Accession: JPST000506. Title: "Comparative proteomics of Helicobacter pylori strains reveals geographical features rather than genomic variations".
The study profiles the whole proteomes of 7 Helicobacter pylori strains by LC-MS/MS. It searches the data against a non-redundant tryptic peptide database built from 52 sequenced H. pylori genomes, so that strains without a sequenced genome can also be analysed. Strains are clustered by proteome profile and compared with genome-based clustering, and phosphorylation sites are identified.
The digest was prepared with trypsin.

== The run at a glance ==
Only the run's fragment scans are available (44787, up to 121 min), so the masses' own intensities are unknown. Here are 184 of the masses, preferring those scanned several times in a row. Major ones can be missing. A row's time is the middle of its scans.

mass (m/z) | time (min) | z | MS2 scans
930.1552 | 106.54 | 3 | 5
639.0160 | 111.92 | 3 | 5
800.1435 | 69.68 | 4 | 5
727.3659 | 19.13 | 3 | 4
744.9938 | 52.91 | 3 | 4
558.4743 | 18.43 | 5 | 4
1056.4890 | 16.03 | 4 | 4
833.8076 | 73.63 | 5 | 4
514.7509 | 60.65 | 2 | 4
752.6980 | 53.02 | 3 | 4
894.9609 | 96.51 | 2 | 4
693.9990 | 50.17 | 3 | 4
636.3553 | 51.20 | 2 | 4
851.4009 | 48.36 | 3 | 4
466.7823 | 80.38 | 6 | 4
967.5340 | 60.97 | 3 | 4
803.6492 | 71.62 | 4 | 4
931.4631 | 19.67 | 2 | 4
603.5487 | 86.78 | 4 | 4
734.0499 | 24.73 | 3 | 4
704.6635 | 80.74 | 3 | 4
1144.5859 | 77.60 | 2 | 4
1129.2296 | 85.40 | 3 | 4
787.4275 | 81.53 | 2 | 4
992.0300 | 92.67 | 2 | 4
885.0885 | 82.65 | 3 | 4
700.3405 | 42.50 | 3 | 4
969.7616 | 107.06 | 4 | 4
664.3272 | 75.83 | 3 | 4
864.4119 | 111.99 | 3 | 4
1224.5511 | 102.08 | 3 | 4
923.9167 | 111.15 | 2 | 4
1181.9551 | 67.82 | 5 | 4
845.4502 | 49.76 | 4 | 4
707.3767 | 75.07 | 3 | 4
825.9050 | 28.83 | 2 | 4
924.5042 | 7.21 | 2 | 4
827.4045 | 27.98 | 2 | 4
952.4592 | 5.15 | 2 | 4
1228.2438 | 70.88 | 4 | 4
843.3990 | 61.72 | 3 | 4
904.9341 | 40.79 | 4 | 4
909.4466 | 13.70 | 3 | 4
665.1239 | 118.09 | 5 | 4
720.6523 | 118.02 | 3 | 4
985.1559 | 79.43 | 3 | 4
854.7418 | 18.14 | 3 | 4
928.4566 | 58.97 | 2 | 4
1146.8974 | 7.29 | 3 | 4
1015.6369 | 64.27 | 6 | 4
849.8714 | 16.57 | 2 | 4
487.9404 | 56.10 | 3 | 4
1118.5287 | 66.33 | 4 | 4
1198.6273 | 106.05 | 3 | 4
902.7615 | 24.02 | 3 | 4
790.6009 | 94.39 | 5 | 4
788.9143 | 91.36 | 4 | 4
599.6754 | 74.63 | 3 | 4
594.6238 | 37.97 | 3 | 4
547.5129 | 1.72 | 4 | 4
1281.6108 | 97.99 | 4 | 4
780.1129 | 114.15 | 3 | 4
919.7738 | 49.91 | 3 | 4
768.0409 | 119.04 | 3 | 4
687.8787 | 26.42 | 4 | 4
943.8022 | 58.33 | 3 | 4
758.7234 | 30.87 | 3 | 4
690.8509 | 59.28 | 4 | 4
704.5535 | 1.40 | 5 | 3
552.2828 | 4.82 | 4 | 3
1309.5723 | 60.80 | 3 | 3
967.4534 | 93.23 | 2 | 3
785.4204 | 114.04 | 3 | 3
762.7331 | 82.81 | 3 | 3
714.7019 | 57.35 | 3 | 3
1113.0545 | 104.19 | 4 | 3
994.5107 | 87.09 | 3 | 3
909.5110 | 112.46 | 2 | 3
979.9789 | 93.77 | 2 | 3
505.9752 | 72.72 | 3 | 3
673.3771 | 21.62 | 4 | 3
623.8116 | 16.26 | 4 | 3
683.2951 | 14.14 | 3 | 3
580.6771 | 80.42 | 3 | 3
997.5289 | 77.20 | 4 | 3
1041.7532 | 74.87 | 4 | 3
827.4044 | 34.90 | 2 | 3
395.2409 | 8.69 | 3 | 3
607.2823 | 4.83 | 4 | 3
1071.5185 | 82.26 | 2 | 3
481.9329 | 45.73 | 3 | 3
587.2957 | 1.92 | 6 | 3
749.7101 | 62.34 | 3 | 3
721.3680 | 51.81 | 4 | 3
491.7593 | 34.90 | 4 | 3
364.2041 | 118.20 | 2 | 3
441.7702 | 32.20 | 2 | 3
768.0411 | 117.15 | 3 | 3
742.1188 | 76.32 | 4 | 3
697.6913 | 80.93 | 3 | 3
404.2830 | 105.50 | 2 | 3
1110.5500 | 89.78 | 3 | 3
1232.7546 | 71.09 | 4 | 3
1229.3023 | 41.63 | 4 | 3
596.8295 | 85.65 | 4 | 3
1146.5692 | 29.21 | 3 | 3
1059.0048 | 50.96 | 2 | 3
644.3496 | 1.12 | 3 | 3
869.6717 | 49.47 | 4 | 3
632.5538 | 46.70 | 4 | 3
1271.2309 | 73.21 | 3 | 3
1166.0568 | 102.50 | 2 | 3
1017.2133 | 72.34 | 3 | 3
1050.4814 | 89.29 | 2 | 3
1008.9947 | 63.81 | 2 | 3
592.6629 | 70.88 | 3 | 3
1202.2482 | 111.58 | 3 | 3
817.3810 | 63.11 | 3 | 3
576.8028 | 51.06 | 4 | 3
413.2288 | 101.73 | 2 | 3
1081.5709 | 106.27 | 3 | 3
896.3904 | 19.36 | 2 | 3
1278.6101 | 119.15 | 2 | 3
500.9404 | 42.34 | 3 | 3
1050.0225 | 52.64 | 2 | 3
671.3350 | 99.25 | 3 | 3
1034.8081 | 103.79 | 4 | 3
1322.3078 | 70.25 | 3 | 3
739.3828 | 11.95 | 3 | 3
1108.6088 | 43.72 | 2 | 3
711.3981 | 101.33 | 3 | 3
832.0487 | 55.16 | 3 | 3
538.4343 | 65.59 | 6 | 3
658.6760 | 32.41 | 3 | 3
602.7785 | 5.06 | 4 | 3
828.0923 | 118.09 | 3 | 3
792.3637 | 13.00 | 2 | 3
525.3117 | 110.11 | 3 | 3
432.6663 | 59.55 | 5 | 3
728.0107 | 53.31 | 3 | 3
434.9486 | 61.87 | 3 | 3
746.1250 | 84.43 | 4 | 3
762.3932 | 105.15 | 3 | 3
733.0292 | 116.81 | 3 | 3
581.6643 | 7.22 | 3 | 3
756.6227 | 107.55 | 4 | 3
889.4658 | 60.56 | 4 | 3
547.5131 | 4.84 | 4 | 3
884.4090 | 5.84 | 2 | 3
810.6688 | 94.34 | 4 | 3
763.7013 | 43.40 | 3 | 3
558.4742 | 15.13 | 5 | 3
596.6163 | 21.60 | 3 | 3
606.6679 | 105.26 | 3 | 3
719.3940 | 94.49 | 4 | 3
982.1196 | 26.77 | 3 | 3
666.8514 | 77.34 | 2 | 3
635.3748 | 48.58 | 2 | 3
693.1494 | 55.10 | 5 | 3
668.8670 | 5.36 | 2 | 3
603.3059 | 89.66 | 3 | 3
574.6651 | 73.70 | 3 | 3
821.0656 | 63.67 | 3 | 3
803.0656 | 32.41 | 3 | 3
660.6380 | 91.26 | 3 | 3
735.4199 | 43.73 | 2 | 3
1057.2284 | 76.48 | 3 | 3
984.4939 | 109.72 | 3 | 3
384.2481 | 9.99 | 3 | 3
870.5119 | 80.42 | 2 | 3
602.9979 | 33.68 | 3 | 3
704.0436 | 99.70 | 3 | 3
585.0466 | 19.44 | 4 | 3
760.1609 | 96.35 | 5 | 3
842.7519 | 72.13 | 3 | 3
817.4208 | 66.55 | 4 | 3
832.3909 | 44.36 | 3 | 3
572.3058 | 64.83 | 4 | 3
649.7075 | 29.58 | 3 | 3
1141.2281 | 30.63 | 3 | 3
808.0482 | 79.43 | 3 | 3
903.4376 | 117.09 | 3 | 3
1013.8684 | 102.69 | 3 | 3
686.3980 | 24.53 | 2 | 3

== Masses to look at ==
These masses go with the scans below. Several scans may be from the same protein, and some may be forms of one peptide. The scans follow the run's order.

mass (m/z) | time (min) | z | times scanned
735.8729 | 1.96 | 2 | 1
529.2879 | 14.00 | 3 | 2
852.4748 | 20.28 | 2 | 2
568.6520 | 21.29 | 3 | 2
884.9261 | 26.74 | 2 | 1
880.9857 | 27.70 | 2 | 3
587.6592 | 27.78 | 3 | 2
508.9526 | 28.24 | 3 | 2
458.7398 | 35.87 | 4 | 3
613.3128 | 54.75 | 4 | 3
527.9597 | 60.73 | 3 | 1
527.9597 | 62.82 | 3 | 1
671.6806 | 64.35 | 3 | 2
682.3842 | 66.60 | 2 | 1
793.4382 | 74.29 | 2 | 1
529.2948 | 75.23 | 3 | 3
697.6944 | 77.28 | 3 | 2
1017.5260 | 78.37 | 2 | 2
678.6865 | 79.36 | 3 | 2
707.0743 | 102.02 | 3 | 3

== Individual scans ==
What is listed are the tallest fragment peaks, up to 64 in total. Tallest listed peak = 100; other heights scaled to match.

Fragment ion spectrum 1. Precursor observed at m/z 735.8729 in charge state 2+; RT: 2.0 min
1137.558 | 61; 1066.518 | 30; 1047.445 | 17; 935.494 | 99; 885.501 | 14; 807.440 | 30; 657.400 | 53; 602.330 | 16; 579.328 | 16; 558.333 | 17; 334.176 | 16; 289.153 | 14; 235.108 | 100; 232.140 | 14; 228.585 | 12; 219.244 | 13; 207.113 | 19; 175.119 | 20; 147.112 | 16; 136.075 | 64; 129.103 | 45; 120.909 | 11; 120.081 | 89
Interpreted peaks: 175.119 [y1], 579.328 [y5], 807.440 [y7], 935.494 [y9], 1066.518 [y10], 1137.558 [y11], 235.108 [b2], 334.176 [b3], 207.113 [a2], 120.081 [F immonium], 136.075 [Y immonium]
Peptide candidates: {"YAVAMGAEVSVFAR": "99%"}

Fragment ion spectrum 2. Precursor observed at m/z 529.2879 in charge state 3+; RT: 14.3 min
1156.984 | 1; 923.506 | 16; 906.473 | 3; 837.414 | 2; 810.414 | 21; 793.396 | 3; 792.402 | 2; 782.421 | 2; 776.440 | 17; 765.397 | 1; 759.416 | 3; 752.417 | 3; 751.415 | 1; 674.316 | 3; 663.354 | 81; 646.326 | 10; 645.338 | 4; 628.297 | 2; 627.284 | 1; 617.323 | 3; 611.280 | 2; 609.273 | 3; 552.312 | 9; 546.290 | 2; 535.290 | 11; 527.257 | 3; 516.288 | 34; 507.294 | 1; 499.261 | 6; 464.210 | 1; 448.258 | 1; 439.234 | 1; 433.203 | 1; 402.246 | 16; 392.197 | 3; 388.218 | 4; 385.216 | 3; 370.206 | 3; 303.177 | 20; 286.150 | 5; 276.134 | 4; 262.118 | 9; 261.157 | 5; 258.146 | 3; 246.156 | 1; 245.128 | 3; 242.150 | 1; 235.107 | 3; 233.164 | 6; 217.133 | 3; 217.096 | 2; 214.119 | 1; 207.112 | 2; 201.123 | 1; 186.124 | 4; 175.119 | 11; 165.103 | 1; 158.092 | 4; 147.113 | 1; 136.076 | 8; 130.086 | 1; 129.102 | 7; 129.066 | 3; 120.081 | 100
Interpreted peaks: 175.119 [y1], 246.156 [y2], 303.177 [y3], 402.246 [y4], 516.288 [y5], 776.440 [y7], 388.218 [b4], 535.290 [b5], 810.414 [b7], 923.506 [b8], 158.092 [y1-NH3], 286.150 [y3-NH3], 385.216 [y4-NH3], 499.261 [y5-NH3], 759.416 [y7-NH3], 370.206 [b4-H2O], 645.338 [b6-H2O], 792.402 [b7-H2O], 906.473 [b8-NH3], 507.294 [a5], 782.421 [a7], 129.066 [int(GA)], 186.124 [int(NV-CO)], 207.112 [int(SF-CO)], 214.119 [int(NV)], 217.096 [int(SF-H2O)], 233.164 [int(FL-CO)], 235.107 [int(SF)], 261.157 [int(FL)], 262.118 [int(FN)], 276.134 [int(FQ)], 464.210 [int(TSFQ)], 120.081 [F immonium]
Peptide candidates: {"KATSFQFLFNVGAR": "99%"}

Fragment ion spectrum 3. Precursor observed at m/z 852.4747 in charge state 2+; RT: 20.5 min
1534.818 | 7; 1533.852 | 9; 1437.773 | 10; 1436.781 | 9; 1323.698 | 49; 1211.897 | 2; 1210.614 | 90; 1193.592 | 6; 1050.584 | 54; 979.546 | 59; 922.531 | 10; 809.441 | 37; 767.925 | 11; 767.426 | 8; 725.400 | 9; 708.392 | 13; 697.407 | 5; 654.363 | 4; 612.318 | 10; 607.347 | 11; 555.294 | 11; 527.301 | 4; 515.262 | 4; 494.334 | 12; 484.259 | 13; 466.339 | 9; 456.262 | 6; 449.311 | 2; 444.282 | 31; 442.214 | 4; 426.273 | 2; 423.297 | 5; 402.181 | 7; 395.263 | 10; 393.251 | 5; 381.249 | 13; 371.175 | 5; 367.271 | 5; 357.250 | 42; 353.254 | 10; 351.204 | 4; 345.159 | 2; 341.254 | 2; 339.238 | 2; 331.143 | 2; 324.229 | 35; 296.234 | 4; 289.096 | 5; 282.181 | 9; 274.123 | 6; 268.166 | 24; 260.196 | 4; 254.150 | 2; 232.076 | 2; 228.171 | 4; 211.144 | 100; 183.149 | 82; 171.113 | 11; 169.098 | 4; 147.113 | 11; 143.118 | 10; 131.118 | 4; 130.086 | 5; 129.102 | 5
Interpreted peaks: 147.113 [y1], 260.196 [y2], 357.250 [y3], 444.282 [y4], 607.347 [y5], 708.392 [y6], 809.441 [y7], 922.531 [y8], 979.546 [y9], 1050.584 [y10], 1210.614 [y11], 1323.698 [y12], 1436.781 [y13], 767.426 [y14++], 171.113 [b2], 268.166 [b3], 381.249 [b4], 494.334 [b5], 654.363 [b6], 725.400 [b7], 129.102 [y1-H2O], 130.086 [y1-NH3], 339.238 [y3-H2O], 426.273 [y4-H2O], 1193.592 [y11-NH3], 143.118 [a2], 353.254 [a4], 466.339 [a5], 697.407 [a7], 169.098 [int(AP)], 183.149 [int(PL-CO)], 211.144 [int(PL)], 232.076 [int(C[Carbamidomethyl]A)], 274.123 [int(LC[Carbamidomethyl])], 282.181 [int(APL)], 289.096 [int(C[Carbamidomethyl]AG)], 324.229 [int(PLL)], 345.159 [int(LC[Carbamidomethyl]A)], 395.263 [int(APLL)], 402.181 [int(LC[Carbamidomethyl]AG)], 484.259 [int(PLLC[Carbamidomethyl])], 555.294 [int(PLLC[Carbamidomethyl]A)], 612.318 [int(PLLC[Carbamidomethyl]AG)], 767.925 [y14++ 13C], 1437.773 [y13 13C]
Peptide candidates: {"VAPLLC[Carbamidomethyl]AGITTYSPLK": "99%"}

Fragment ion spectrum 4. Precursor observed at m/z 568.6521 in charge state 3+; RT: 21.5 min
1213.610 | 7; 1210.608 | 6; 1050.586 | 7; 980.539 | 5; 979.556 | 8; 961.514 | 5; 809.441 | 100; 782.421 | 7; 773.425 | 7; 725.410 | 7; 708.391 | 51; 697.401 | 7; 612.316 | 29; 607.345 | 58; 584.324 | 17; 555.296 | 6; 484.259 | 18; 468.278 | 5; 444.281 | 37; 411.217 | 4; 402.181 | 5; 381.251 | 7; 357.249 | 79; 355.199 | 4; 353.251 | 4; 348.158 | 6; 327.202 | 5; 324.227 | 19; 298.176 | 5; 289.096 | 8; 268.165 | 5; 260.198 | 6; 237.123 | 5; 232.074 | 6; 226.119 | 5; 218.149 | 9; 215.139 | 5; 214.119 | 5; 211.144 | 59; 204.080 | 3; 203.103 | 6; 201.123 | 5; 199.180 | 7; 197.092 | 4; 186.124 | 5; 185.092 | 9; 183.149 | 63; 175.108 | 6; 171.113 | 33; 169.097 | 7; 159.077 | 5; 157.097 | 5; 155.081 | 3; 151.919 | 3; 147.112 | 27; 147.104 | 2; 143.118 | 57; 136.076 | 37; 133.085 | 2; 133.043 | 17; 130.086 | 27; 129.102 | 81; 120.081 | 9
Same neutral mass as scan 3, at another charge. Shared peaks include scan 3's y3, y4, y5, y6, y7, y9, y10 and y11.
Interpreted peaks: 147.112 [y1], 260.198 [y2], 357.249 [y3], 444.281 [y4], 607.345 [y5], 708.391 [y6], 809.441 [y7], 979.556 [y9], 1050.586 [y10], 1210.608 [y11], 171.113 [b2], 268.165 [b3], 381.251 [b4], 725.410 [b7], 782.421 [b8], 129.102 [y1-H2O], 130.086 [y1-NH3], 143.118 [a2], 353.251 [a4], 697.401 [a7], 157.097 [int(SP-CO)], 169.097 [int(AP)], 175.108 [int(TT-CO)], 183.149 [int(PL-CO)], 185.092 [int(SP)], 203.103 [int(TT)], 204.080 [int(C[Carbamidomethyl]A-CO)], 211.144 [int(PL)], 215.139 [int(IT)], 232.074 [int(C[Carbamidomethyl]A)], 289.096 [int(C[Carbamidomethyl]AG)], 298.176 [int(SPL)], 324.227 [int(PLL)], 348.158 [int(YSP)], 402.181 [int(LC[Carbamidomethyl]AG)], 484.259 [int(PLLC[Carbamidomethyl])], 555.296 [int(PLLC[Carbamidomethyl]A)], 612.316 [int(PLLC[Carbamidomethyl]AG)], 133.043 [C(cam) immonium], 136.076 [Y immonium]
Peptide candidates: {"VAPLLC[Carbamidomethyl]AGITTYSPLK": "99%"}

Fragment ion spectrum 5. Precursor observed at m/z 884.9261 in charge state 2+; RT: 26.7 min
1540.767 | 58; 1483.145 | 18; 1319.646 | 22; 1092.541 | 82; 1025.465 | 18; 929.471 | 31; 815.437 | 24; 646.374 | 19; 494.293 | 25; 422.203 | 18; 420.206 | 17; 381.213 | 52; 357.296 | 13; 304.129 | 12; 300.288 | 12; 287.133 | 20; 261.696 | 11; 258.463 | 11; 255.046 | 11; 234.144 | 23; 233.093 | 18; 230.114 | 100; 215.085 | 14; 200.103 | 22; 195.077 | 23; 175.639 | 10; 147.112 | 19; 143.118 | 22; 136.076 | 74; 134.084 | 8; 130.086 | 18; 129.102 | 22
Interpreted peaks: 147.112 [y1], 234.144 [y2], 381.213 [y3], 494.293 [y4], 815.437 [y7], 929.471 [y8], 1092.541 [y9], 1319.646 [y11], 230.114 [b2], 287.133 [b3], 129.102 [y1-H2O], 130.086 [y1-NH3], 136.076 [Y immonium]
Peptide candidates: {"TQGYNLYNSSFLFSK": "90%"}

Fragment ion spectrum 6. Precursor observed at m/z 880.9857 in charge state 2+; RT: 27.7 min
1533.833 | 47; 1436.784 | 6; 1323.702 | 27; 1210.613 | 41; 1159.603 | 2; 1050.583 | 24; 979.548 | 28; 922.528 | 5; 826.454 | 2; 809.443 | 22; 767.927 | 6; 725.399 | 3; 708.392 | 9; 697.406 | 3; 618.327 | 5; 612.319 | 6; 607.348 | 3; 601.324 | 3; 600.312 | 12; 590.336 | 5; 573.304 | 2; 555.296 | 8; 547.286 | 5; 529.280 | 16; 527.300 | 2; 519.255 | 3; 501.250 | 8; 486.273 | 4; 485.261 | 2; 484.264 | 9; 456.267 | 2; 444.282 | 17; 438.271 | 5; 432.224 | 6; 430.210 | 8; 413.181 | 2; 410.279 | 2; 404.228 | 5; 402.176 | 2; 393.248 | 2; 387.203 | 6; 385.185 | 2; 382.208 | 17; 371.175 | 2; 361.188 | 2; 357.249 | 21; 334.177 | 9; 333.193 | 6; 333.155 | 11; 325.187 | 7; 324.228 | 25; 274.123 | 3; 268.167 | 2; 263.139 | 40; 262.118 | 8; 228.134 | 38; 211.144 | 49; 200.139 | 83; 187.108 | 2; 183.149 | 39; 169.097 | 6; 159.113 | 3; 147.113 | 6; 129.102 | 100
Compared with scan 3, this peptide measures about 57.02 Da heavier. Recurring here: scan 3's y6, y7, y8, y9, y10, y11, y12 and y13. Shifted by that mass: scan 3's b2 to 228.134, b3 to 325.187, b4 to 438.271.
Interpreted peaks: 147.113 [y1], 357.249 [y3], 444.282 [y4], 607.348 [y5], 708.392 [y6], 809.443 [y7], 922.528 [y8], 979.548 [y9], 1050.583 [y10], 1210.613 [y11], 1323.702 [y12], 1436.784 [y13], 1533.833 [y14], 228.134 [b2], 325.187 [b3], 438.271 [b4], 129.102 [a1], 200.139 [a2], 410.279 [a4], 169.097 [int(AP)], 183.149 [int(PL-CO)], 211.144 [int(PL)], 274.123 [int(LC[Carbamidomethyl])], 324.228 [int(PLL)], 387.203 [int(LLC[Carbamidomethyl])], 402.176 [int(LC[Carbamidomethyl]AG)], 484.264 [int(PLLC[Carbamidomethyl])], 555.296 [int(PLLC[Carbamidomethyl]A)], 612.319 [int(PLLC[Carbamidomethyl]AG)], 485.261 [int(PLLC[Carbamidomethyl]) 13C]
Peptide candidates: {"[Carbamidomethyl]-VAPLLC[Carbamidomethyl]AGITTYSPLK": "70%"}

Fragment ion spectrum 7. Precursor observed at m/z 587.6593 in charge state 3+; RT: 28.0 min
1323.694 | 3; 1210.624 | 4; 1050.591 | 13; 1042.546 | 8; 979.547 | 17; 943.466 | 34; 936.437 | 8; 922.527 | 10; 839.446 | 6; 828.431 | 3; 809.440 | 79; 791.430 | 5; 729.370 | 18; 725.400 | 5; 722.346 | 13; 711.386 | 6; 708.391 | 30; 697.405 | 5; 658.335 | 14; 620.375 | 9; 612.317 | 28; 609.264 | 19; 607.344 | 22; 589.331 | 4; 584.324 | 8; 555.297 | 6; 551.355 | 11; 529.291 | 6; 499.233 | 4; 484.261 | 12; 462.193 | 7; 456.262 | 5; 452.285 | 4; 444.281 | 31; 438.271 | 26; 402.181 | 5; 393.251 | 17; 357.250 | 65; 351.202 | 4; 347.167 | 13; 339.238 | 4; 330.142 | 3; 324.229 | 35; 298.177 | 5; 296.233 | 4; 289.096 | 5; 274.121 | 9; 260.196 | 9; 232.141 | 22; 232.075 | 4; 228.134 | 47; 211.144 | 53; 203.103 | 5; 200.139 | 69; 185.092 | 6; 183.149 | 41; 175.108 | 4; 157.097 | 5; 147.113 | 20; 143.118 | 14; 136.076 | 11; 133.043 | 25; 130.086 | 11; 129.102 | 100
Against scan 3, the neutral mass is about 57.02 Da heavier. Recurring here: scan 3's y5, y6, y7, y8, y9, y10, y11 and y12. Moved by the same mass: that scan's b2 to 228.134, b4 to 438.271, b5 to 551.355, b6 to 711.386.
Interpreted peaks: 147.113 [y1], 260.196 [y2], 357.250 [y3], 444.281 [y4], 607.344 [y5], 708.391 [y6], 809.440 [y7], 922.527 [y8], 979.547 [y9], 1050.591 [y10], 1210.624 [y11], 1323.694 [y12], 157.097 [b1], 228.134 [b2], 438.271 [b4], 551.355 [b5], 711.386 [b6], 839.446 [b8], 130.086 [y1-NH3], 339.238 [y3-H2O], 589.331 [y5-H2O], 791.430 [y7-H2O], 129.102 [a1], 200.139 [a2], 175.108 [int(TT-CO)], 183.149 [int(PL-CO)], 185.092 [int(SP)], 203.103 [int(TT)], 211.144 [int(PL)], 232.075 [int(C[Carbamidomethyl]A)], 274.121 [int(LC[Carbamidomethyl])], 289.096 [int(C[Carbamidomethyl]AG)], 298.177 [int(SPL)], 324.229 [int(PLL)], 402.181 [int(LC[Carbamidomethyl]AG)], 484.261 [int(PLLC[Carbamidomethyl])], 555.297 [int(PLLC[Carbamidomethyl]A)], 612.317 [int(PLLC[Carbamidomethyl]AG)], 133.043 [C(cam) immonium], 136.076 [Y immonium]
Peptide candidates: {"[Carbamidomethyl]-VAPLLC[Carbamidomethyl]AGITTYSPLK": "85%"}

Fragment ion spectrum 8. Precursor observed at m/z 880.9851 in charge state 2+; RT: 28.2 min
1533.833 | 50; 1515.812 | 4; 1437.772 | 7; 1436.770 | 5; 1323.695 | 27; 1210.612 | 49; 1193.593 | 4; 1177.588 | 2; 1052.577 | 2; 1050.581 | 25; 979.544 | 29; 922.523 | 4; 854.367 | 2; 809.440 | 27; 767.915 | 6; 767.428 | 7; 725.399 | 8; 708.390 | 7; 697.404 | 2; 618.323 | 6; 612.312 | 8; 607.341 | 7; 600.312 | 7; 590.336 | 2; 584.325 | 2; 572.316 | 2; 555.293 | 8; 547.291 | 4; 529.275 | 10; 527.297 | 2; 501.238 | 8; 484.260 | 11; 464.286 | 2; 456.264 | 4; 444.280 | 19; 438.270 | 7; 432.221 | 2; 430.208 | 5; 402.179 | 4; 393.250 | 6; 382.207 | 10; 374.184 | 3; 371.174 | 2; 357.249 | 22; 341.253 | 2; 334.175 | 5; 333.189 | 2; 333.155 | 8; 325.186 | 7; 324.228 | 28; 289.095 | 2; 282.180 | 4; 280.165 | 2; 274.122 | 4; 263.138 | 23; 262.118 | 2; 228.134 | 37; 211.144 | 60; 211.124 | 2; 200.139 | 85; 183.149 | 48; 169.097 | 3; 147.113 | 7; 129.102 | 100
Same neutral mass as scan 7, in a different charge state and at about the same time. The peaks in common include scan 7's y5, y6, y7, y8, y9, y10, y11 and y12.
Interpreted peaks: 147.113 [y1], 357.249 [y3], 444.280 [y4], 607.341 [y5], 708.390 [y6], 809.440 [y7], 922.523 [y8], 979.544 [y9], 1050.581 [y10], 1210.612 [y11], 1323.695 [y12], 1436.770 [y13], 1533.833 [y14], 228.134 [b2], 325.186 [b3], 438.270 [b4], 1193.593 [y11-NH3], 1515.812 [y14-H2O], 129.102 [a1], 200.139 [a2], 169.097 [int(AP)], 183.149 [int(PL-CO)], 211.144 [int(PL)], 274.122 [int(LC[Carbamidomethyl])], 282.180 [int(APL)], 289.095 [int(C[Carbamidomethyl]AG)], 324.228 [int(PLL)], 402.179 [int(LC[Carbamidomethyl]AG)], 484.260 [int(PLLC[Carbamidomethyl])], 555.293 [int(PLLC[Carbamidomethyl]A)], 612.312 [int(PLLC[Carbamidomethyl]AG)], 1437.772 [y13 13C]
Peptide candidates: {"[Carbamidomethyl]-VAPLLC[Carbamidomethyl]AGITTYSPLK": "65%"}

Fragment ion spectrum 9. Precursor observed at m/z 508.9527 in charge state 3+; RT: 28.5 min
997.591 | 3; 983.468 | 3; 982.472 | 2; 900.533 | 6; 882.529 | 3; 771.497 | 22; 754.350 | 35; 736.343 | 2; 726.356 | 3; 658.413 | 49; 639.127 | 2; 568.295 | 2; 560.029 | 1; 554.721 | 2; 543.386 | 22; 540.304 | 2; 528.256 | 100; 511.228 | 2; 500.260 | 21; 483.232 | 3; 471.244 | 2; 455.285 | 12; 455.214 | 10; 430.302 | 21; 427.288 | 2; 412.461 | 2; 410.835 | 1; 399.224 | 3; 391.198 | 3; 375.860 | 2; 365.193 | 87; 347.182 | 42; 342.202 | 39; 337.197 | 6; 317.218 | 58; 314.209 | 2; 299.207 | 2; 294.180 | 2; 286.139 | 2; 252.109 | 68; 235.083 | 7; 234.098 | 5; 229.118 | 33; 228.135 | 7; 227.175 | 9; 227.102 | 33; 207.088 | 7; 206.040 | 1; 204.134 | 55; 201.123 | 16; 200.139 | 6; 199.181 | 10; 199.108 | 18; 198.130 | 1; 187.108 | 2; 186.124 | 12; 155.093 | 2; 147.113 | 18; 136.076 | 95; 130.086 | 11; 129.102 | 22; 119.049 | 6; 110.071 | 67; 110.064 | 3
Interpreted peaks: 147.113 [y1], 204.134 [y2], 317.218 [y3], 430.302 [y4], 543.386 [y5], 658.413 [y6], 771.497 [y7], 900.533 [y8], 997.591 [y9], 252.109 [b2], 365.193 [b3], 528.256 [b4], 754.350 [b6], 129.102 [y1-H2O], 130.086 [y1-NH3], 186.124 [y2-H2O], 187.108 [y2-NH3], 299.207 [y3-H2O], 882.529 [y8-H2O], 234.098 [b2-H2O], 235.083 [b2-NH3], 347.182 [b3-H2O], 511.228 [b4-NH3], 736.343 [b6-H2O], 337.197 [a3], 500.260 [a4], 726.356 [a6], 199.108 [int(PE-CO)], 199.181 [int(LI-CO)], 200.139 [int(NI-CO)], 201.123 [int(ID-CO)], 227.102 [int(PE)], 227.175 [int(LI)], 228.135 [int(NI)], 229.118 [int(ID)], 342.202 [int(IDL)], 391.198 [int(NIY)], 455.214 [int(PEID)], 455.285 [int(IDLI)], 471.244 [int(EIDL)], 568.295 [int(PEIDL)], 110.071 [H immonium], 136.076 [Y immonium]
Peptide candidates: {"HNIYPEIDLILGK": "99%"}

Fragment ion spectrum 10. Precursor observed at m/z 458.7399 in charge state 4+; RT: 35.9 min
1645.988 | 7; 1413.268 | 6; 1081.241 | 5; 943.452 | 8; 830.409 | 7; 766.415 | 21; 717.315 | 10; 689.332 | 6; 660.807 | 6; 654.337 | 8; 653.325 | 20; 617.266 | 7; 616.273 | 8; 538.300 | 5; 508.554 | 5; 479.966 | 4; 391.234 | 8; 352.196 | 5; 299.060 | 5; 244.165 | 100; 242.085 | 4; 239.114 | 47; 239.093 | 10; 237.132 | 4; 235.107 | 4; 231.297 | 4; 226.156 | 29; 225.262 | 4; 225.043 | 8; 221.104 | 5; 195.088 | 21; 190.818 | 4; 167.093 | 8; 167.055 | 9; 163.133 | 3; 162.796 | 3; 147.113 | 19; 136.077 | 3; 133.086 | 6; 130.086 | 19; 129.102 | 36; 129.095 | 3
Interpreted peaks: 147.113 [y1], 244.165 [y2], 391.234 [y3], 538.300 [y4], 653.325 [y5], 766.415 [y6], 352.196 [b3], 830.409 [b7], 129.102 [y1-H2O], 130.086 [y1-NH3], 226.156 [y2-H2O], 221.104 [int(TH-H2O)], 237.132 [int(HV)], 239.114 [int(TH)], 654.337 [y5 13C]
Peptide candidates: {"ITHTTFEHVLDFFPK": "99%"}

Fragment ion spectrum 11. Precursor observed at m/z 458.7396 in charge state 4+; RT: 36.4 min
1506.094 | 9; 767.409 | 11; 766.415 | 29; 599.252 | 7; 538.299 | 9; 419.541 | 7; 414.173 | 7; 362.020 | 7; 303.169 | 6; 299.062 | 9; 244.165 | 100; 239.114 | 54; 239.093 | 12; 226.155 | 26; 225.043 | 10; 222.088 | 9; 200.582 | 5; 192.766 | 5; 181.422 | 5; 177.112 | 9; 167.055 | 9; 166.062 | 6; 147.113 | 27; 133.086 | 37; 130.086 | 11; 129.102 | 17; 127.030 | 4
Same precursor as scan 10. Shared peaks include that scan's y1, y2, y4 and y6.
Interpreted peaks: 147.113 [y1], 244.165 [y2], 538.299 [y4], 766.415 [y6], 129.102 [y1-H2O], 130.086 [y1-NH3], 226.155 [y2-H2O], 414.173 [int(FEH)], 767.409 [y6 13C]
Peptide candidates: {"ITHTTFEHVLDFFPK": "90%"}

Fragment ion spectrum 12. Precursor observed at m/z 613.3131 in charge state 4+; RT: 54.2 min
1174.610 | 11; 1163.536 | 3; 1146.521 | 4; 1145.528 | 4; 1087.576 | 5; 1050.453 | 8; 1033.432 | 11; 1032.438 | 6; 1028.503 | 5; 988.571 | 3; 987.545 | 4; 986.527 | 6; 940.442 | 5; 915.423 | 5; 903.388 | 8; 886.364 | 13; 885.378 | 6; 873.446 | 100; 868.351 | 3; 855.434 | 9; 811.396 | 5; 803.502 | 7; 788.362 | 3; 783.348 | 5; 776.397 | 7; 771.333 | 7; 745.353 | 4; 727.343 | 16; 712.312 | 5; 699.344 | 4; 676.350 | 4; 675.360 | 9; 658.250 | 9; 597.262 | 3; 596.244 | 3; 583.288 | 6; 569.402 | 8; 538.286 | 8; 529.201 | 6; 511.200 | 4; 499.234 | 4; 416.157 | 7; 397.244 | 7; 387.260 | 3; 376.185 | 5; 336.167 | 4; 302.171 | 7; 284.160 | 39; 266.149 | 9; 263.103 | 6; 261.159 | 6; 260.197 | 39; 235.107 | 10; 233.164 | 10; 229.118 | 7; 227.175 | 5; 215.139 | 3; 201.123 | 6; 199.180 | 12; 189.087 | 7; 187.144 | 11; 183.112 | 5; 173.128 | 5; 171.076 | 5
Interpreted peaks: 260.197 [y2], 538.286 [y4], 776.397 [y6], 873.446 [y7], 986.527 [y8], 1087.576 [y9], 1174.610 [y10], 788.362 [b6], 903.388 [b7], 1050.453 [b8], 1163.536 [b9], 855.434 [y7-H2O], 529.201 [b4-NH3], 658.250 [b5-NH3], 771.333 [b6-NH3], 885.378 [b7-H2O], 886.364 [b7-NH3], 1032.438 [b8-H2O], 1033.432 [b8-NH3], 1145.528 [b9-H2O], 1146.521 [b9-NH3], 171.076 [int(ST-H2O)], 173.128 [int(IS-CO)], 183.112 [int(IS-H2O)], 187.144 [int(TI-CO)], 189.087 [int(ST)], 199.180 [int(II-CO)], 201.123 [int(IS)], 215.139 [int(TI)], 227.175 [int(II)], 229.118 [int(LD)], 233.164 [int(FI-CO)], 235.107 [int(DF-CO)], 261.159 [int(FI)], 263.103 [int(DF)], 284.160 [int(IST-H2O)], 302.171 [int(IST)], 336.167 [int(PTH)], 376.185 [int(LDF)], 416.157 [int(HYD)], 499.234 [int(PTHY)], 727.343 [int(PTHYDL)], 987.545 [y8 13C]
Peptide candidates: {"QC[Carbamidomethyl]KEELDFIISTIPTHYDLK": "99%"}

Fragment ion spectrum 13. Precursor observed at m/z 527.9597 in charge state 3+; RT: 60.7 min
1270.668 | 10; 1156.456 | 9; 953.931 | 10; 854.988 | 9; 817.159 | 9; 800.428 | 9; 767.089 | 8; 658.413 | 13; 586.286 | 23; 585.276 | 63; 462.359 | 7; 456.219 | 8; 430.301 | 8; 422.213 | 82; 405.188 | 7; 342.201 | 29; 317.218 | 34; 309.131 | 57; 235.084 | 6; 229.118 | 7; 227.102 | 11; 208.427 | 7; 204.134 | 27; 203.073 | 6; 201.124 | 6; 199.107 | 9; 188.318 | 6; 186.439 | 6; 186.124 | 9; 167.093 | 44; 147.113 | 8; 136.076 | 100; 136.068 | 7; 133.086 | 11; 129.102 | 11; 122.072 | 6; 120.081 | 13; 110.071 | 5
Relative to scan 9, the neutral mass is about 57.02 Da heavier. Recurring here: scan 9's y1, y2, y3, y4 and y6. Shifted by that mass: that scan's b2 to 309.131, b3 to 422.213, b4 to 585.276.
Interpreted peaks: 147.113 [y1], 204.134 [y2], 317.218 [y3], 430.301 [y4], 658.413 [y6], 309.131 [b2], 422.213 [b3], 585.276 [b4], 129.102 [y1-H2O], 186.124 [y2-H2O], 405.188 [b3-NH3], 167.093 [a1], 199.107 [int(PE-CO)], 201.124 [int(ID-CO)], 227.102 [int(PE)], 229.118 [int(ID)], 342.201 [int(IDL)], 110.071 [H immonium], 136.076 [Y immonium], 586.286 [b4 13C]
Peptide candidates: {"[Carbamidomethyl]-HNIYPEIDLILGK": "60%", "H[Carbamidomethyl]NIYPEIDLILGK": "15%"}

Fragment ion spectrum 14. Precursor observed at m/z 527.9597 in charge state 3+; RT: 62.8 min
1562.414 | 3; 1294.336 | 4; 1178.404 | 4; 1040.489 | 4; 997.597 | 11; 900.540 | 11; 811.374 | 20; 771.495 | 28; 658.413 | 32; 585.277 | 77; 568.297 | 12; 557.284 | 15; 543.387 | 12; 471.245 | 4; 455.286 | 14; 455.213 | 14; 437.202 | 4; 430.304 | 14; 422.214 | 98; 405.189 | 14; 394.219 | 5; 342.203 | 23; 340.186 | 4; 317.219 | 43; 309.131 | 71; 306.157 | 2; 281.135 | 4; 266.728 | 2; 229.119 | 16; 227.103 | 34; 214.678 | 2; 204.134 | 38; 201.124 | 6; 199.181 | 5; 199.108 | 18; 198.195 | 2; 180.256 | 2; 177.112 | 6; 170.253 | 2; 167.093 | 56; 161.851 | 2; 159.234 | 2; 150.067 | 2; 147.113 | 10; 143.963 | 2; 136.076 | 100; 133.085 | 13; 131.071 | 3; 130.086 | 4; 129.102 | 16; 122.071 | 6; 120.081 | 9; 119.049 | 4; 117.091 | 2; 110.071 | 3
Relative to scan 9, this peptide measures about 57.02 Da heavier. The peaks in common include that scan's y2, y3, y4, y5, y6, y7, y8 and y9. Shifted by that mass: scan 9's b2 to 309.131, b3 to 422.214, b4 to 585.277, b6 to 811.374.
Interpreted peaks: 147.113 [y1], 204.134 [y2], 317.219 [y3], 430.304 [y4], 543.387 [y5], 658.413 [y6], 771.495 [y7], 900.540 [y8], 997.597 [y9], 309.131 [b2], 422.214 [b3], 585.277 [b4], 811.374 [b6], 129.102 [y1-H2O], 130.086 [y1-NH3], 405.189 [b3-NH3], 167.093 [a1], 281.135 [a2], 394.219 [a3], 557.284 [a4], 199.108 [int(PE-CO)], 201.124 [int(ID-CO)], 227.103 [int(PE)], 229.119 [int(ID)], 340.186 [int(PEI)], 342.203 [int(IDL)], 455.213 [int(PEID)], 455.286 [int(IDLI)], 471.245 [int(EIDL)], 568.297 [int(PEIDL)], 110.071 [H immonium], 136.076 [Y immonium]
Peptide candidates: {"[Carbamidomethyl]-HNIYPEIDLILGK": "55%", "H[Carbamidomethyl]NIYPEIDLILGK": "20%"}

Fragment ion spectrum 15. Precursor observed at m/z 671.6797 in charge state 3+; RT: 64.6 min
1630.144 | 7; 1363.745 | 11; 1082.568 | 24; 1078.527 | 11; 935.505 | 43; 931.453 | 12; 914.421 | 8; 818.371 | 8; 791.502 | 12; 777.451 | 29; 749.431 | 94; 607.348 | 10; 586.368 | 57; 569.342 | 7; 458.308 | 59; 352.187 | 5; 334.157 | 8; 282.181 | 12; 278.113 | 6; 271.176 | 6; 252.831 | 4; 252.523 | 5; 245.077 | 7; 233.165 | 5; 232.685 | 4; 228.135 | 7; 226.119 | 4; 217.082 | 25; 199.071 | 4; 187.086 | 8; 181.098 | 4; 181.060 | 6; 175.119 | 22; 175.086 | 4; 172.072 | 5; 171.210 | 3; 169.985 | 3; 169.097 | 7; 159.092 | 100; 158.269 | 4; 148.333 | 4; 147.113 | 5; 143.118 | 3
Interpreted peaks: 175.119 [y1], 458.308 [y4], 586.368 [y5], 749.431 [y6], 935.505 [y7], 1082.568 [y8], 1363.745 [y11], 245.077 [b2], 818.371 [b7], 931.453 [b8], 1078.527 [b9], 271.176 [y2-NH3], 569.342 [y5-NH3], 914.421 [b8-NH3], 217.082 [a2], 169.097 [int(PA)], 278.113 [int(YN)], 282.181 [int(PAI)], 334.157 [int(FW)], 159.092 [W immonium]
Peptide candidates: {"DEYNKPAIFWYQGILR": "99%"}

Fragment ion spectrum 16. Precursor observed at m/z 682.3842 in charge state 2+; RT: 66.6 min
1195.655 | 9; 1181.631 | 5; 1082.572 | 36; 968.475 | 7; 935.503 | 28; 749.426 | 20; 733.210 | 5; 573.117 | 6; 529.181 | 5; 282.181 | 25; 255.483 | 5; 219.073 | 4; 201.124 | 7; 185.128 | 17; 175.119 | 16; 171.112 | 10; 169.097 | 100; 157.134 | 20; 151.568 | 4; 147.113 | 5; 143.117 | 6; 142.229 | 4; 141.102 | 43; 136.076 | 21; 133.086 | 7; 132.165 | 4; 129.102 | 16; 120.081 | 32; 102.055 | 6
Relative to scan 15, the neutral mass is about 649.26 Da lighter. The peaks in common include that scan's y1, y6, y7 and y8. Moved by the same mass: that scan's b8 to 282.181 (b3 here).
Interpreted peaks: 175.119 [y1], 749.426 [y6], 935.503 [y7], 1082.572 [y8], 1195.655 [y9], 169.097 [b2], 282.181 [b3], 141.102 [a2], 143.117 [int(GI-CO)], 157.134 [int(AI-CO)], 171.112 [int(GI)], 185.128 [int(AI)], 120.081 [F immonium], 136.076 [Y immonium]
Peptide candidates: {"PAIFWYQGILR": "90%"}

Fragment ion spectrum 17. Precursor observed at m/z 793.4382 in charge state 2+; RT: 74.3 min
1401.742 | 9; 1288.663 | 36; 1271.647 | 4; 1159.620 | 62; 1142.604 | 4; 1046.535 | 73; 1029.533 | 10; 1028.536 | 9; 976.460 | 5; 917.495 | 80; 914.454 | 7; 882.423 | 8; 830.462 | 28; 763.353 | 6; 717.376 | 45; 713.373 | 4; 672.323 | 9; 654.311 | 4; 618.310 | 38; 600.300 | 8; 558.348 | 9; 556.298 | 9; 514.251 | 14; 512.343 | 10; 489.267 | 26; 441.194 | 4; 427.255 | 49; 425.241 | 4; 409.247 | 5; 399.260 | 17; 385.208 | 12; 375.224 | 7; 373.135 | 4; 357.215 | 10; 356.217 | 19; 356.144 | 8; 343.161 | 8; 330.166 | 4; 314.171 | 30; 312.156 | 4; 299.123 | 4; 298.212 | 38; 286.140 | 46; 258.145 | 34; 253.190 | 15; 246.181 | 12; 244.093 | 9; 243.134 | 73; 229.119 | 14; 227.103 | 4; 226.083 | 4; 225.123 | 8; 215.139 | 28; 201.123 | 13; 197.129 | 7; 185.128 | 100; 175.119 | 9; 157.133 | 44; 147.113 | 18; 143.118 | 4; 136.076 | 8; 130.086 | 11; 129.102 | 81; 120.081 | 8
Interpreted peaks: 147.113 [y1], 246.181 [y2], 375.224 [y3], 489.267 [y4], 618.310 [y5], 717.376 [y6], 830.462 [y7], 917.495 [y8], 1046.535 [y9], 1159.620 [y10], 1288.663 [y11], 1401.742 [y12], 185.128 [b2], 298.212 [b3], 427.255 [b4], 129.102 [y1-H2O], 130.086 [y1-NH3], 357.215 [y3-H2O], 600.300 [y5-H2O], 1142.604 [y10-NH3], 1271.647 [y11-NH3], 409.247 [b4-H2O], 157.133 [a2], 399.260 [a4], 201.123 [int(SL)], 215.139 [int(LE-CO)], 225.123 [int(LE-H2O)], 226.083 [int(EN-H2O)], 229.119 [int(VE)], 243.134 [int(LE)], 244.093 [int(EN)], 312.156 [int(LES-H2O)], 314.171 [int(ALE)], 330.166 [int(LES)], 343.161 [int(VEN)], 356.217 [int(LEL)], 373.135 [int(ENE)]
Peptide candidates: {"LALELESLVENEVK": "99%"}

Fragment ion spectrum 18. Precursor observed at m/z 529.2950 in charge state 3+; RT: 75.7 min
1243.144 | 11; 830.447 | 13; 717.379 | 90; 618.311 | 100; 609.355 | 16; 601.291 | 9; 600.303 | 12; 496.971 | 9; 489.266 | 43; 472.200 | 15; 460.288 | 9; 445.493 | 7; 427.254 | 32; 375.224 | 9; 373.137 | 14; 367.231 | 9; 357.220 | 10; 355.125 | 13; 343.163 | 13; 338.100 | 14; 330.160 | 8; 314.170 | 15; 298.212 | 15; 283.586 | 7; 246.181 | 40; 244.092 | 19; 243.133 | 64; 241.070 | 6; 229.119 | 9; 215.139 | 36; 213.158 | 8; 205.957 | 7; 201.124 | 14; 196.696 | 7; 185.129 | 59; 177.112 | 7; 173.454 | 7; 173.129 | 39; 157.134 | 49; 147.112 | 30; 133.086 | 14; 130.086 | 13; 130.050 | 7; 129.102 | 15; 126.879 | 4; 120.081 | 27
The same neutral mass as scan 17, at another charge. Recurring here: that scan's b3, b4, y1, y2, y3, y4, y5 and y6.
Interpreted peaks: 147.112 [y1], 246.181 [y2], 375.224 [y3], 489.266 [y4], 618.311 [y5], 717.379 [y6], 185.129 [b2], 298.212 [b3], 427.254 [b4], 129.102 [y1-H2O], 130.086 [y1-NH3], 600.303 [y5-H2O], 157.134 [a2], 173.129 [int(SL-CO)], 201.124 [int(SL)], 213.158 [int(LV)], 215.139 [int(LE-CO)], 229.119 [int(VE)], 243.133 [int(LE)], 244.092 [int(EN)], 314.170 [int(ALE)], 330.160 [int(LES)], 343.163 [int(VEN)], 355.125 [int(ENE-H2O)], 373.137 [int(ENE)], 472.200 [int(VENE)]
Peptide candidates: {"LALELESLVENEVK": "99%"}

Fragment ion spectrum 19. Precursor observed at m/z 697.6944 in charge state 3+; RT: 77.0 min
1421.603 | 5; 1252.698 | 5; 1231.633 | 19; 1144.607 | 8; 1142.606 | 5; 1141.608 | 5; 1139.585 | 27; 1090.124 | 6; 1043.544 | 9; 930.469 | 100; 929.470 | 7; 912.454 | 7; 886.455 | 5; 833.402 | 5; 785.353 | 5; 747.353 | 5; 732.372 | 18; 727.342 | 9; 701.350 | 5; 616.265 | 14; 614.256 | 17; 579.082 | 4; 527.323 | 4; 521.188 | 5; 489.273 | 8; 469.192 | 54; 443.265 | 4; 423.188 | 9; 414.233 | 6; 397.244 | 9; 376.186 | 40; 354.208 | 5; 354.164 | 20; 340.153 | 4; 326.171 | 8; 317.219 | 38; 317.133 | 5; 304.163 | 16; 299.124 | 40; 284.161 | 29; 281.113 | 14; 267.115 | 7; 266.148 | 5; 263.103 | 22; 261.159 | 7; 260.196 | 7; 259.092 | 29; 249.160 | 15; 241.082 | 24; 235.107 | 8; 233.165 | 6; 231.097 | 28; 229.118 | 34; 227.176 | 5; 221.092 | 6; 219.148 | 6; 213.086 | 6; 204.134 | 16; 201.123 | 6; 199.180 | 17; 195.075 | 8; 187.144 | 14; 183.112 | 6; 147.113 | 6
Interpreted peaks: 147.113 [y1], 260.196 [y2], 732.372 [y5], 833.402 [y6], 930.469 [y7], 1043.544 [y8], 1144.607 [y9], 1231.633 [y10], 259.092 [b2], 747.353 [b6], 912.454 [y7-H2O], 241.082 [b2-H2O], 354.164 [b3-H2O], 469.192 [b4-H2O], 616.265 [b5-H2O], 929.470 [b8-H2O], 231.097 [a2], 183.112 [int(IS-H2O)], 199.180 [int(II-CO)], 201.123 [int(IS)], 227.176 [int(II)], 229.118 [int(LD)], 233.165 [int(FI-CO)], 235.107 [int(DF-CO)], 261.159 [int(FI)], 263.103 [int(DF)], 376.186 [int(LDF)], 489.273 [int(LDFI)]
Peptide candidates: {"EELDFIISTIPTH[Carbamidomethyl]YDLK": "35%", "EELDFIISTIPTHYDLK[Carbamidomethyl]": "30%", "EELDFIISTIPTHYD[Carbamidomethyl]LK": "10%"}

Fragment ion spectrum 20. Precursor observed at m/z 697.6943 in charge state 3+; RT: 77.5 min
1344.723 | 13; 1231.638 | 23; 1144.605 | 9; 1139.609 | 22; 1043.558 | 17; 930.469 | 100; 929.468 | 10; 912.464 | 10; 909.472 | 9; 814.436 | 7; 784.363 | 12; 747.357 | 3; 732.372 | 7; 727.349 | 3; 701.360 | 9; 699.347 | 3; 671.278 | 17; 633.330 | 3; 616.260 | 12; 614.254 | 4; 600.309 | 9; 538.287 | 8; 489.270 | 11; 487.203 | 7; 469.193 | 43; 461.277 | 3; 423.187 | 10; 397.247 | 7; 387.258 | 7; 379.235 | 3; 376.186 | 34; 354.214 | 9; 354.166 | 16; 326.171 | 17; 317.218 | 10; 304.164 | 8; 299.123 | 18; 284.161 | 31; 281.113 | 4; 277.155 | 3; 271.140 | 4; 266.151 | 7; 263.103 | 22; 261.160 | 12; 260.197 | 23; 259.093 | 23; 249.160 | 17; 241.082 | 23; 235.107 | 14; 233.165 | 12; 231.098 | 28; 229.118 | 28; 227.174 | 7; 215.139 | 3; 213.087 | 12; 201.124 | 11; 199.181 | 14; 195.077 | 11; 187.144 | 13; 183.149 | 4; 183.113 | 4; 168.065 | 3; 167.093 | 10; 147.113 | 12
Interpreted peaks: 147.113 [y1], 260.197 [y2], 538.287 [y4], 732.372 [y5], 930.469 [y7], 1043.558 [y8], 1144.605 [y9], 1231.638 [y10], 1344.723 [y11], 259.093 [b2], 487.203 [b4], 747.357 [b6], 912.464 [y7-H2O], 241.082 [b2-H2O], 354.166 [b3-H2O], 469.193 [b4-H2O], 616.260 [b5-H2O], 929.468 [b8-H2O], 231.098 [a2], 183.113 [int(IS-H2O)], 187.144 [int(TI-CO)], 199.181 [int(II-CO)], 201.124 [int(IS)], 215.139 [int(TI)], 227.174 [int(II)], 229.118 [int(LD)], 233.165 [int(FI-CO)], 235.107 [int(DF-CO)], 261.160 [int(FI)], 263.103 [int(DF)], 376.186 [int(LDF)], 461.277 [int(FIIS)], 489.270 [int(LDFI)], 671.278 [int(PTH[Carbamidomethyl]YD)], 784.363 [int(PTH[Carbamidomethyl]YDL)]
Peptide candidates: {"EELDFIISTIPTH[Carbamidomethyl]YDLK": "75%"}

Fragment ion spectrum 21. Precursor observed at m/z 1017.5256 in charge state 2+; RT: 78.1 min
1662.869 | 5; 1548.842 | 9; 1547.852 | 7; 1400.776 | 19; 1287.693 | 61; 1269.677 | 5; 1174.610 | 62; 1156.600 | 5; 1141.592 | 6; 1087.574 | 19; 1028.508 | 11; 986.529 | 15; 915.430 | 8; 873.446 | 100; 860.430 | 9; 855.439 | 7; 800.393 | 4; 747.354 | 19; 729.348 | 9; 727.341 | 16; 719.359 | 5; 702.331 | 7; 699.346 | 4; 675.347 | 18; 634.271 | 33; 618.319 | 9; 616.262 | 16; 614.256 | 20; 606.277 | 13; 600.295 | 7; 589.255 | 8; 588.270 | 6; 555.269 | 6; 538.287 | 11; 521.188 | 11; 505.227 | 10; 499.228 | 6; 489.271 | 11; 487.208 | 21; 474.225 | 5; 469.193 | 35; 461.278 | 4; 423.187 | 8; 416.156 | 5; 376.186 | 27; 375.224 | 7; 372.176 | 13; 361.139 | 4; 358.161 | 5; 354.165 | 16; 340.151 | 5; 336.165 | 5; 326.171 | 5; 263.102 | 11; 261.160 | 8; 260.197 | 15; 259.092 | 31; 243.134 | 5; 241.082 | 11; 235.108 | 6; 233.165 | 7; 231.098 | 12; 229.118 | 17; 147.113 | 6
Compared with scan 12, this peptide measures about 416.19 Da lighter. Shared peaks include that scan's y2, y4, y7, y8, y9 and y10. Shifted by that mass: scan 12's b6 to 372.176 (b3 here), b7 to 487.208 (b4 here), b8 to 634.271 (b5 here), b9 to 747.354 (b6 here).
Interpreted peaks: 147.113 [y1], 260.197 [y2], 375.224 [y3], 538.287 [y4], 675.347 [y5], 873.446 [y7], 986.529 [y8], 1087.574 [y9], 1174.610 [y10], 1287.693 [y11], 1400.776 [y12], 1547.852 [y13], 1662.869 [y14], 259.092 [b2], 372.176 [b3], 487.208 [b4], 634.271 [b5], 747.354 [b6], 855.439 [y7-H2O], 1156.600 [y10-H2O], 1269.677 [y11-H2O], 241.082 [b2-H2O], 354.165 [b3-H2O], 469.193 [b4-H2O], 616.262 [b5-H2O], 729.348 [b6-H2O], 231.098 [a2], 606.277 [a5], 719.359 [a6], 229.118 [int(LD)], 233.165 [int(FI-CO)], 235.108 [int(DF-CO)], 243.134 [int(EL)], 261.160 [int(FI)], 263.102 [int(DF)], 336.165 [int(PTH)], 340.151 [int(ELD-H2O)], 358.161 [int(ELD)], 376.186 [int(LDF)], 416.156 [int(HYD)], 461.278 [int(FIIS)], 489.271 [int(LDFI)], 499.228 [int(PTHY)], 505.227 [int(ELDF)], 614.256 [int(PTHYD)], 727.341 [int(PTHYDL)], 1548.842 [y13 13C]
Peptide candidates: {"EELDFIISTIPTHYDLK": "99%"}

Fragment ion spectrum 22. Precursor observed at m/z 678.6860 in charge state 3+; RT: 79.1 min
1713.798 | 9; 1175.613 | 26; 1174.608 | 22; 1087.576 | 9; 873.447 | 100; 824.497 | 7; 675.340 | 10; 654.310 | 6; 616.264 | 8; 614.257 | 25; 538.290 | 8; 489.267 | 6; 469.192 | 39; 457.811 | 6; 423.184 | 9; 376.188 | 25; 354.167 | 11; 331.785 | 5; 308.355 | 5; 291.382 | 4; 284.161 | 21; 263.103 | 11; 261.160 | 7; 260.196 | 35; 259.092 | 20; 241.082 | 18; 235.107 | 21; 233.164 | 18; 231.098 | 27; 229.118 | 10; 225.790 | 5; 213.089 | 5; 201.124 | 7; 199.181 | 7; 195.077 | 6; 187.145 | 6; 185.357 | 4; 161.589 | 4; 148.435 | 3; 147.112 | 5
The same neutral mass as scan 21, at another charge. Recurring here: that scan's b2, y1, y2, y4, y5, y7, y9 and y10.
Interpreted peaks: 147.112 [y1], 260.196 [y2], 538.290 [y4], 675.340 [y5], 873.447 [y7], 1087.576 [y9], 1174.608 [y10], 259.092 [b2], 241.082 [b2-H2O], 354.167 [b3-H2O], 469.192 [b4-H2O], 616.264 [b5-H2O], 231.098 [a2], 201.124 [int(IS)], 229.118 [int(LD)], 233.164 [int(FI-CO)], 235.107 [int(DF-CO)], 261.160 [int(FI)], 263.103 [int(DF)], 376.188 [int(LDF)], 489.267 [int(LDFI)], 614.257 [int(PTHYD)], 1175.613 [y10 13C]
Peptide candidates: {"EELDFIISTIPTHYDLK": "99%"}

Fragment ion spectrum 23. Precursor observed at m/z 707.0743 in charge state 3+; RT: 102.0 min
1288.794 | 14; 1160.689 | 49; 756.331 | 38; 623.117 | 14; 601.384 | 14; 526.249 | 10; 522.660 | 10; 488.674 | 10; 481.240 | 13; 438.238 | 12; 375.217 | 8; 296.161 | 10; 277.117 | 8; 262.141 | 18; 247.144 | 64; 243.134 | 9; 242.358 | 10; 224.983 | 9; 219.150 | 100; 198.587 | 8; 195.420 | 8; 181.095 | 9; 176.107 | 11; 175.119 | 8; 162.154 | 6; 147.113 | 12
Interpreted peaks: 147.113 [y1], 262.141 [y2], 375.217 [y3], 601.384 [y5], 1160.689 [y10], 1288.794 [y11], 247.144 [b2], 219.150 [a2], 277.117 [int(FE)]
Peptide candidates: {"VFEPGSTIKPIVYSLLLDK": "90%"}

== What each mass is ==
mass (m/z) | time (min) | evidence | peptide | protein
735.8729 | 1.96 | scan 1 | YAVAMGAEVSVFAR | Alcohol dehydrogenase (A0A1Q9J8M6)
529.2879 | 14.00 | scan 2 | KATSFQFLFNVGAR | Outer membrane protein (A0AB37V0J1)
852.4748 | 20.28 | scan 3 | VAPLLC[Carbamidomethyl]AGITTYSPLK | Alcohol dehydrogenase (A0A1Q9J8M6)
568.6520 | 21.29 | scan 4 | VAPLLC[Carbamidomethyl]AGITTYSPLK | Alcohol dehydrogenase (A0A1Q9J8M6)
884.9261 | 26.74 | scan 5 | TQGYNLYNSSFLFSK | Apolipoprotein N-acyltransferase (A0A7K1NY39)
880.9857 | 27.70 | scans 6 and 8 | [Carbamidomethyl]-VAPLLC[Carbamidomethyl]AGITTYSPLK (uncertain) | Alcohol dehydrogenase (A0A1Q9J8M6), if the peptide is right
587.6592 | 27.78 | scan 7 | [Carbamidomethyl]-VAPLLC[Carbamidomethyl]AGITTYSPLK | Alcohol dehydrogenase (A0A1Q9J8M6)
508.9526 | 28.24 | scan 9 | HNIYPEIDLILGK | Alcohol dehydrogenase (A0A1Q9J8M6)
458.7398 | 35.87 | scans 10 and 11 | ITHTTFEHVLDFFPK | queA
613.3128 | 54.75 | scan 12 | QC[Carbamidomethyl]KEELDFIISTIPTHYDLK | Alcohol dehydrogenase (A0A1Q9J8M6)
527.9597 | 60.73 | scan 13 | [Carbamidomethyl]-HNIYPEIDLILGK (uncertain) | Alcohol dehydrogenase (A0A1Q9J8M6), if the peptide is right
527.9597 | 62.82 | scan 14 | [Carbamidomethyl]-HNIYPEIDLILGK (uncertain) | Alcohol dehydrogenase (A0A1Q9J8M6), if the peptide is right
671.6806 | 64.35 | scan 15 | DEYNKPAIFWYQGILR | bamD
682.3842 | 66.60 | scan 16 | PAIFWYQGILR | bamD
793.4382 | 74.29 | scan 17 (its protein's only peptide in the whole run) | LALELESLVENEVK | C4-type zinc ribbon domain-containing protein (A0ABD7CCL2) (rests on one peptide)
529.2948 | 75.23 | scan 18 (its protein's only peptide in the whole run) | LALELESLVENEVK | C4-type zinc ribbon domain-containing protein (A0ABD7CCL2) (rests on one peptide)
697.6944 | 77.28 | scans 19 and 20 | EELDFIISTIPTH[Carbamidomethyl]YDLK (uncertain) | Alcohol dehydrogenase (A0A1Q9J8M6), if the peptide is right
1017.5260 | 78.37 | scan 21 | EELDFIISTIPTHYDLK | Alcohol dehydrogenase (A0A1Q9J8M6)
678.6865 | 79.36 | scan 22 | EELDFIISTIPTHYDLK | Alcohol dehydrogenase (A0A1Q9J8M6)
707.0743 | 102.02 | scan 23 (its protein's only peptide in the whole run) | VFEPGSTIKPIVYSLLLDK | Cell division protein FstI (A0A1Q9JAI1) (rests on one peptide)

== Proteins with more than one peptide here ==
- Scans 1, 3, 4, 7, 9, 12, 21 and 22: 5 peptides of Alcohol dehydrogenase (BIZ48_05780, A0A1Q9J8M6). These scans cover residues 155-170, 195-208, 230-249 and 309-321 of its 348 residues. Scans 6, 8, 13, 14, 19 and 20 may belong here too.
- Scans 15 and 16: 2 peptides of Outer membrane protein assembly factor BamD (bamD, O25930). These scans cover residues 31-46 of its 220 residues.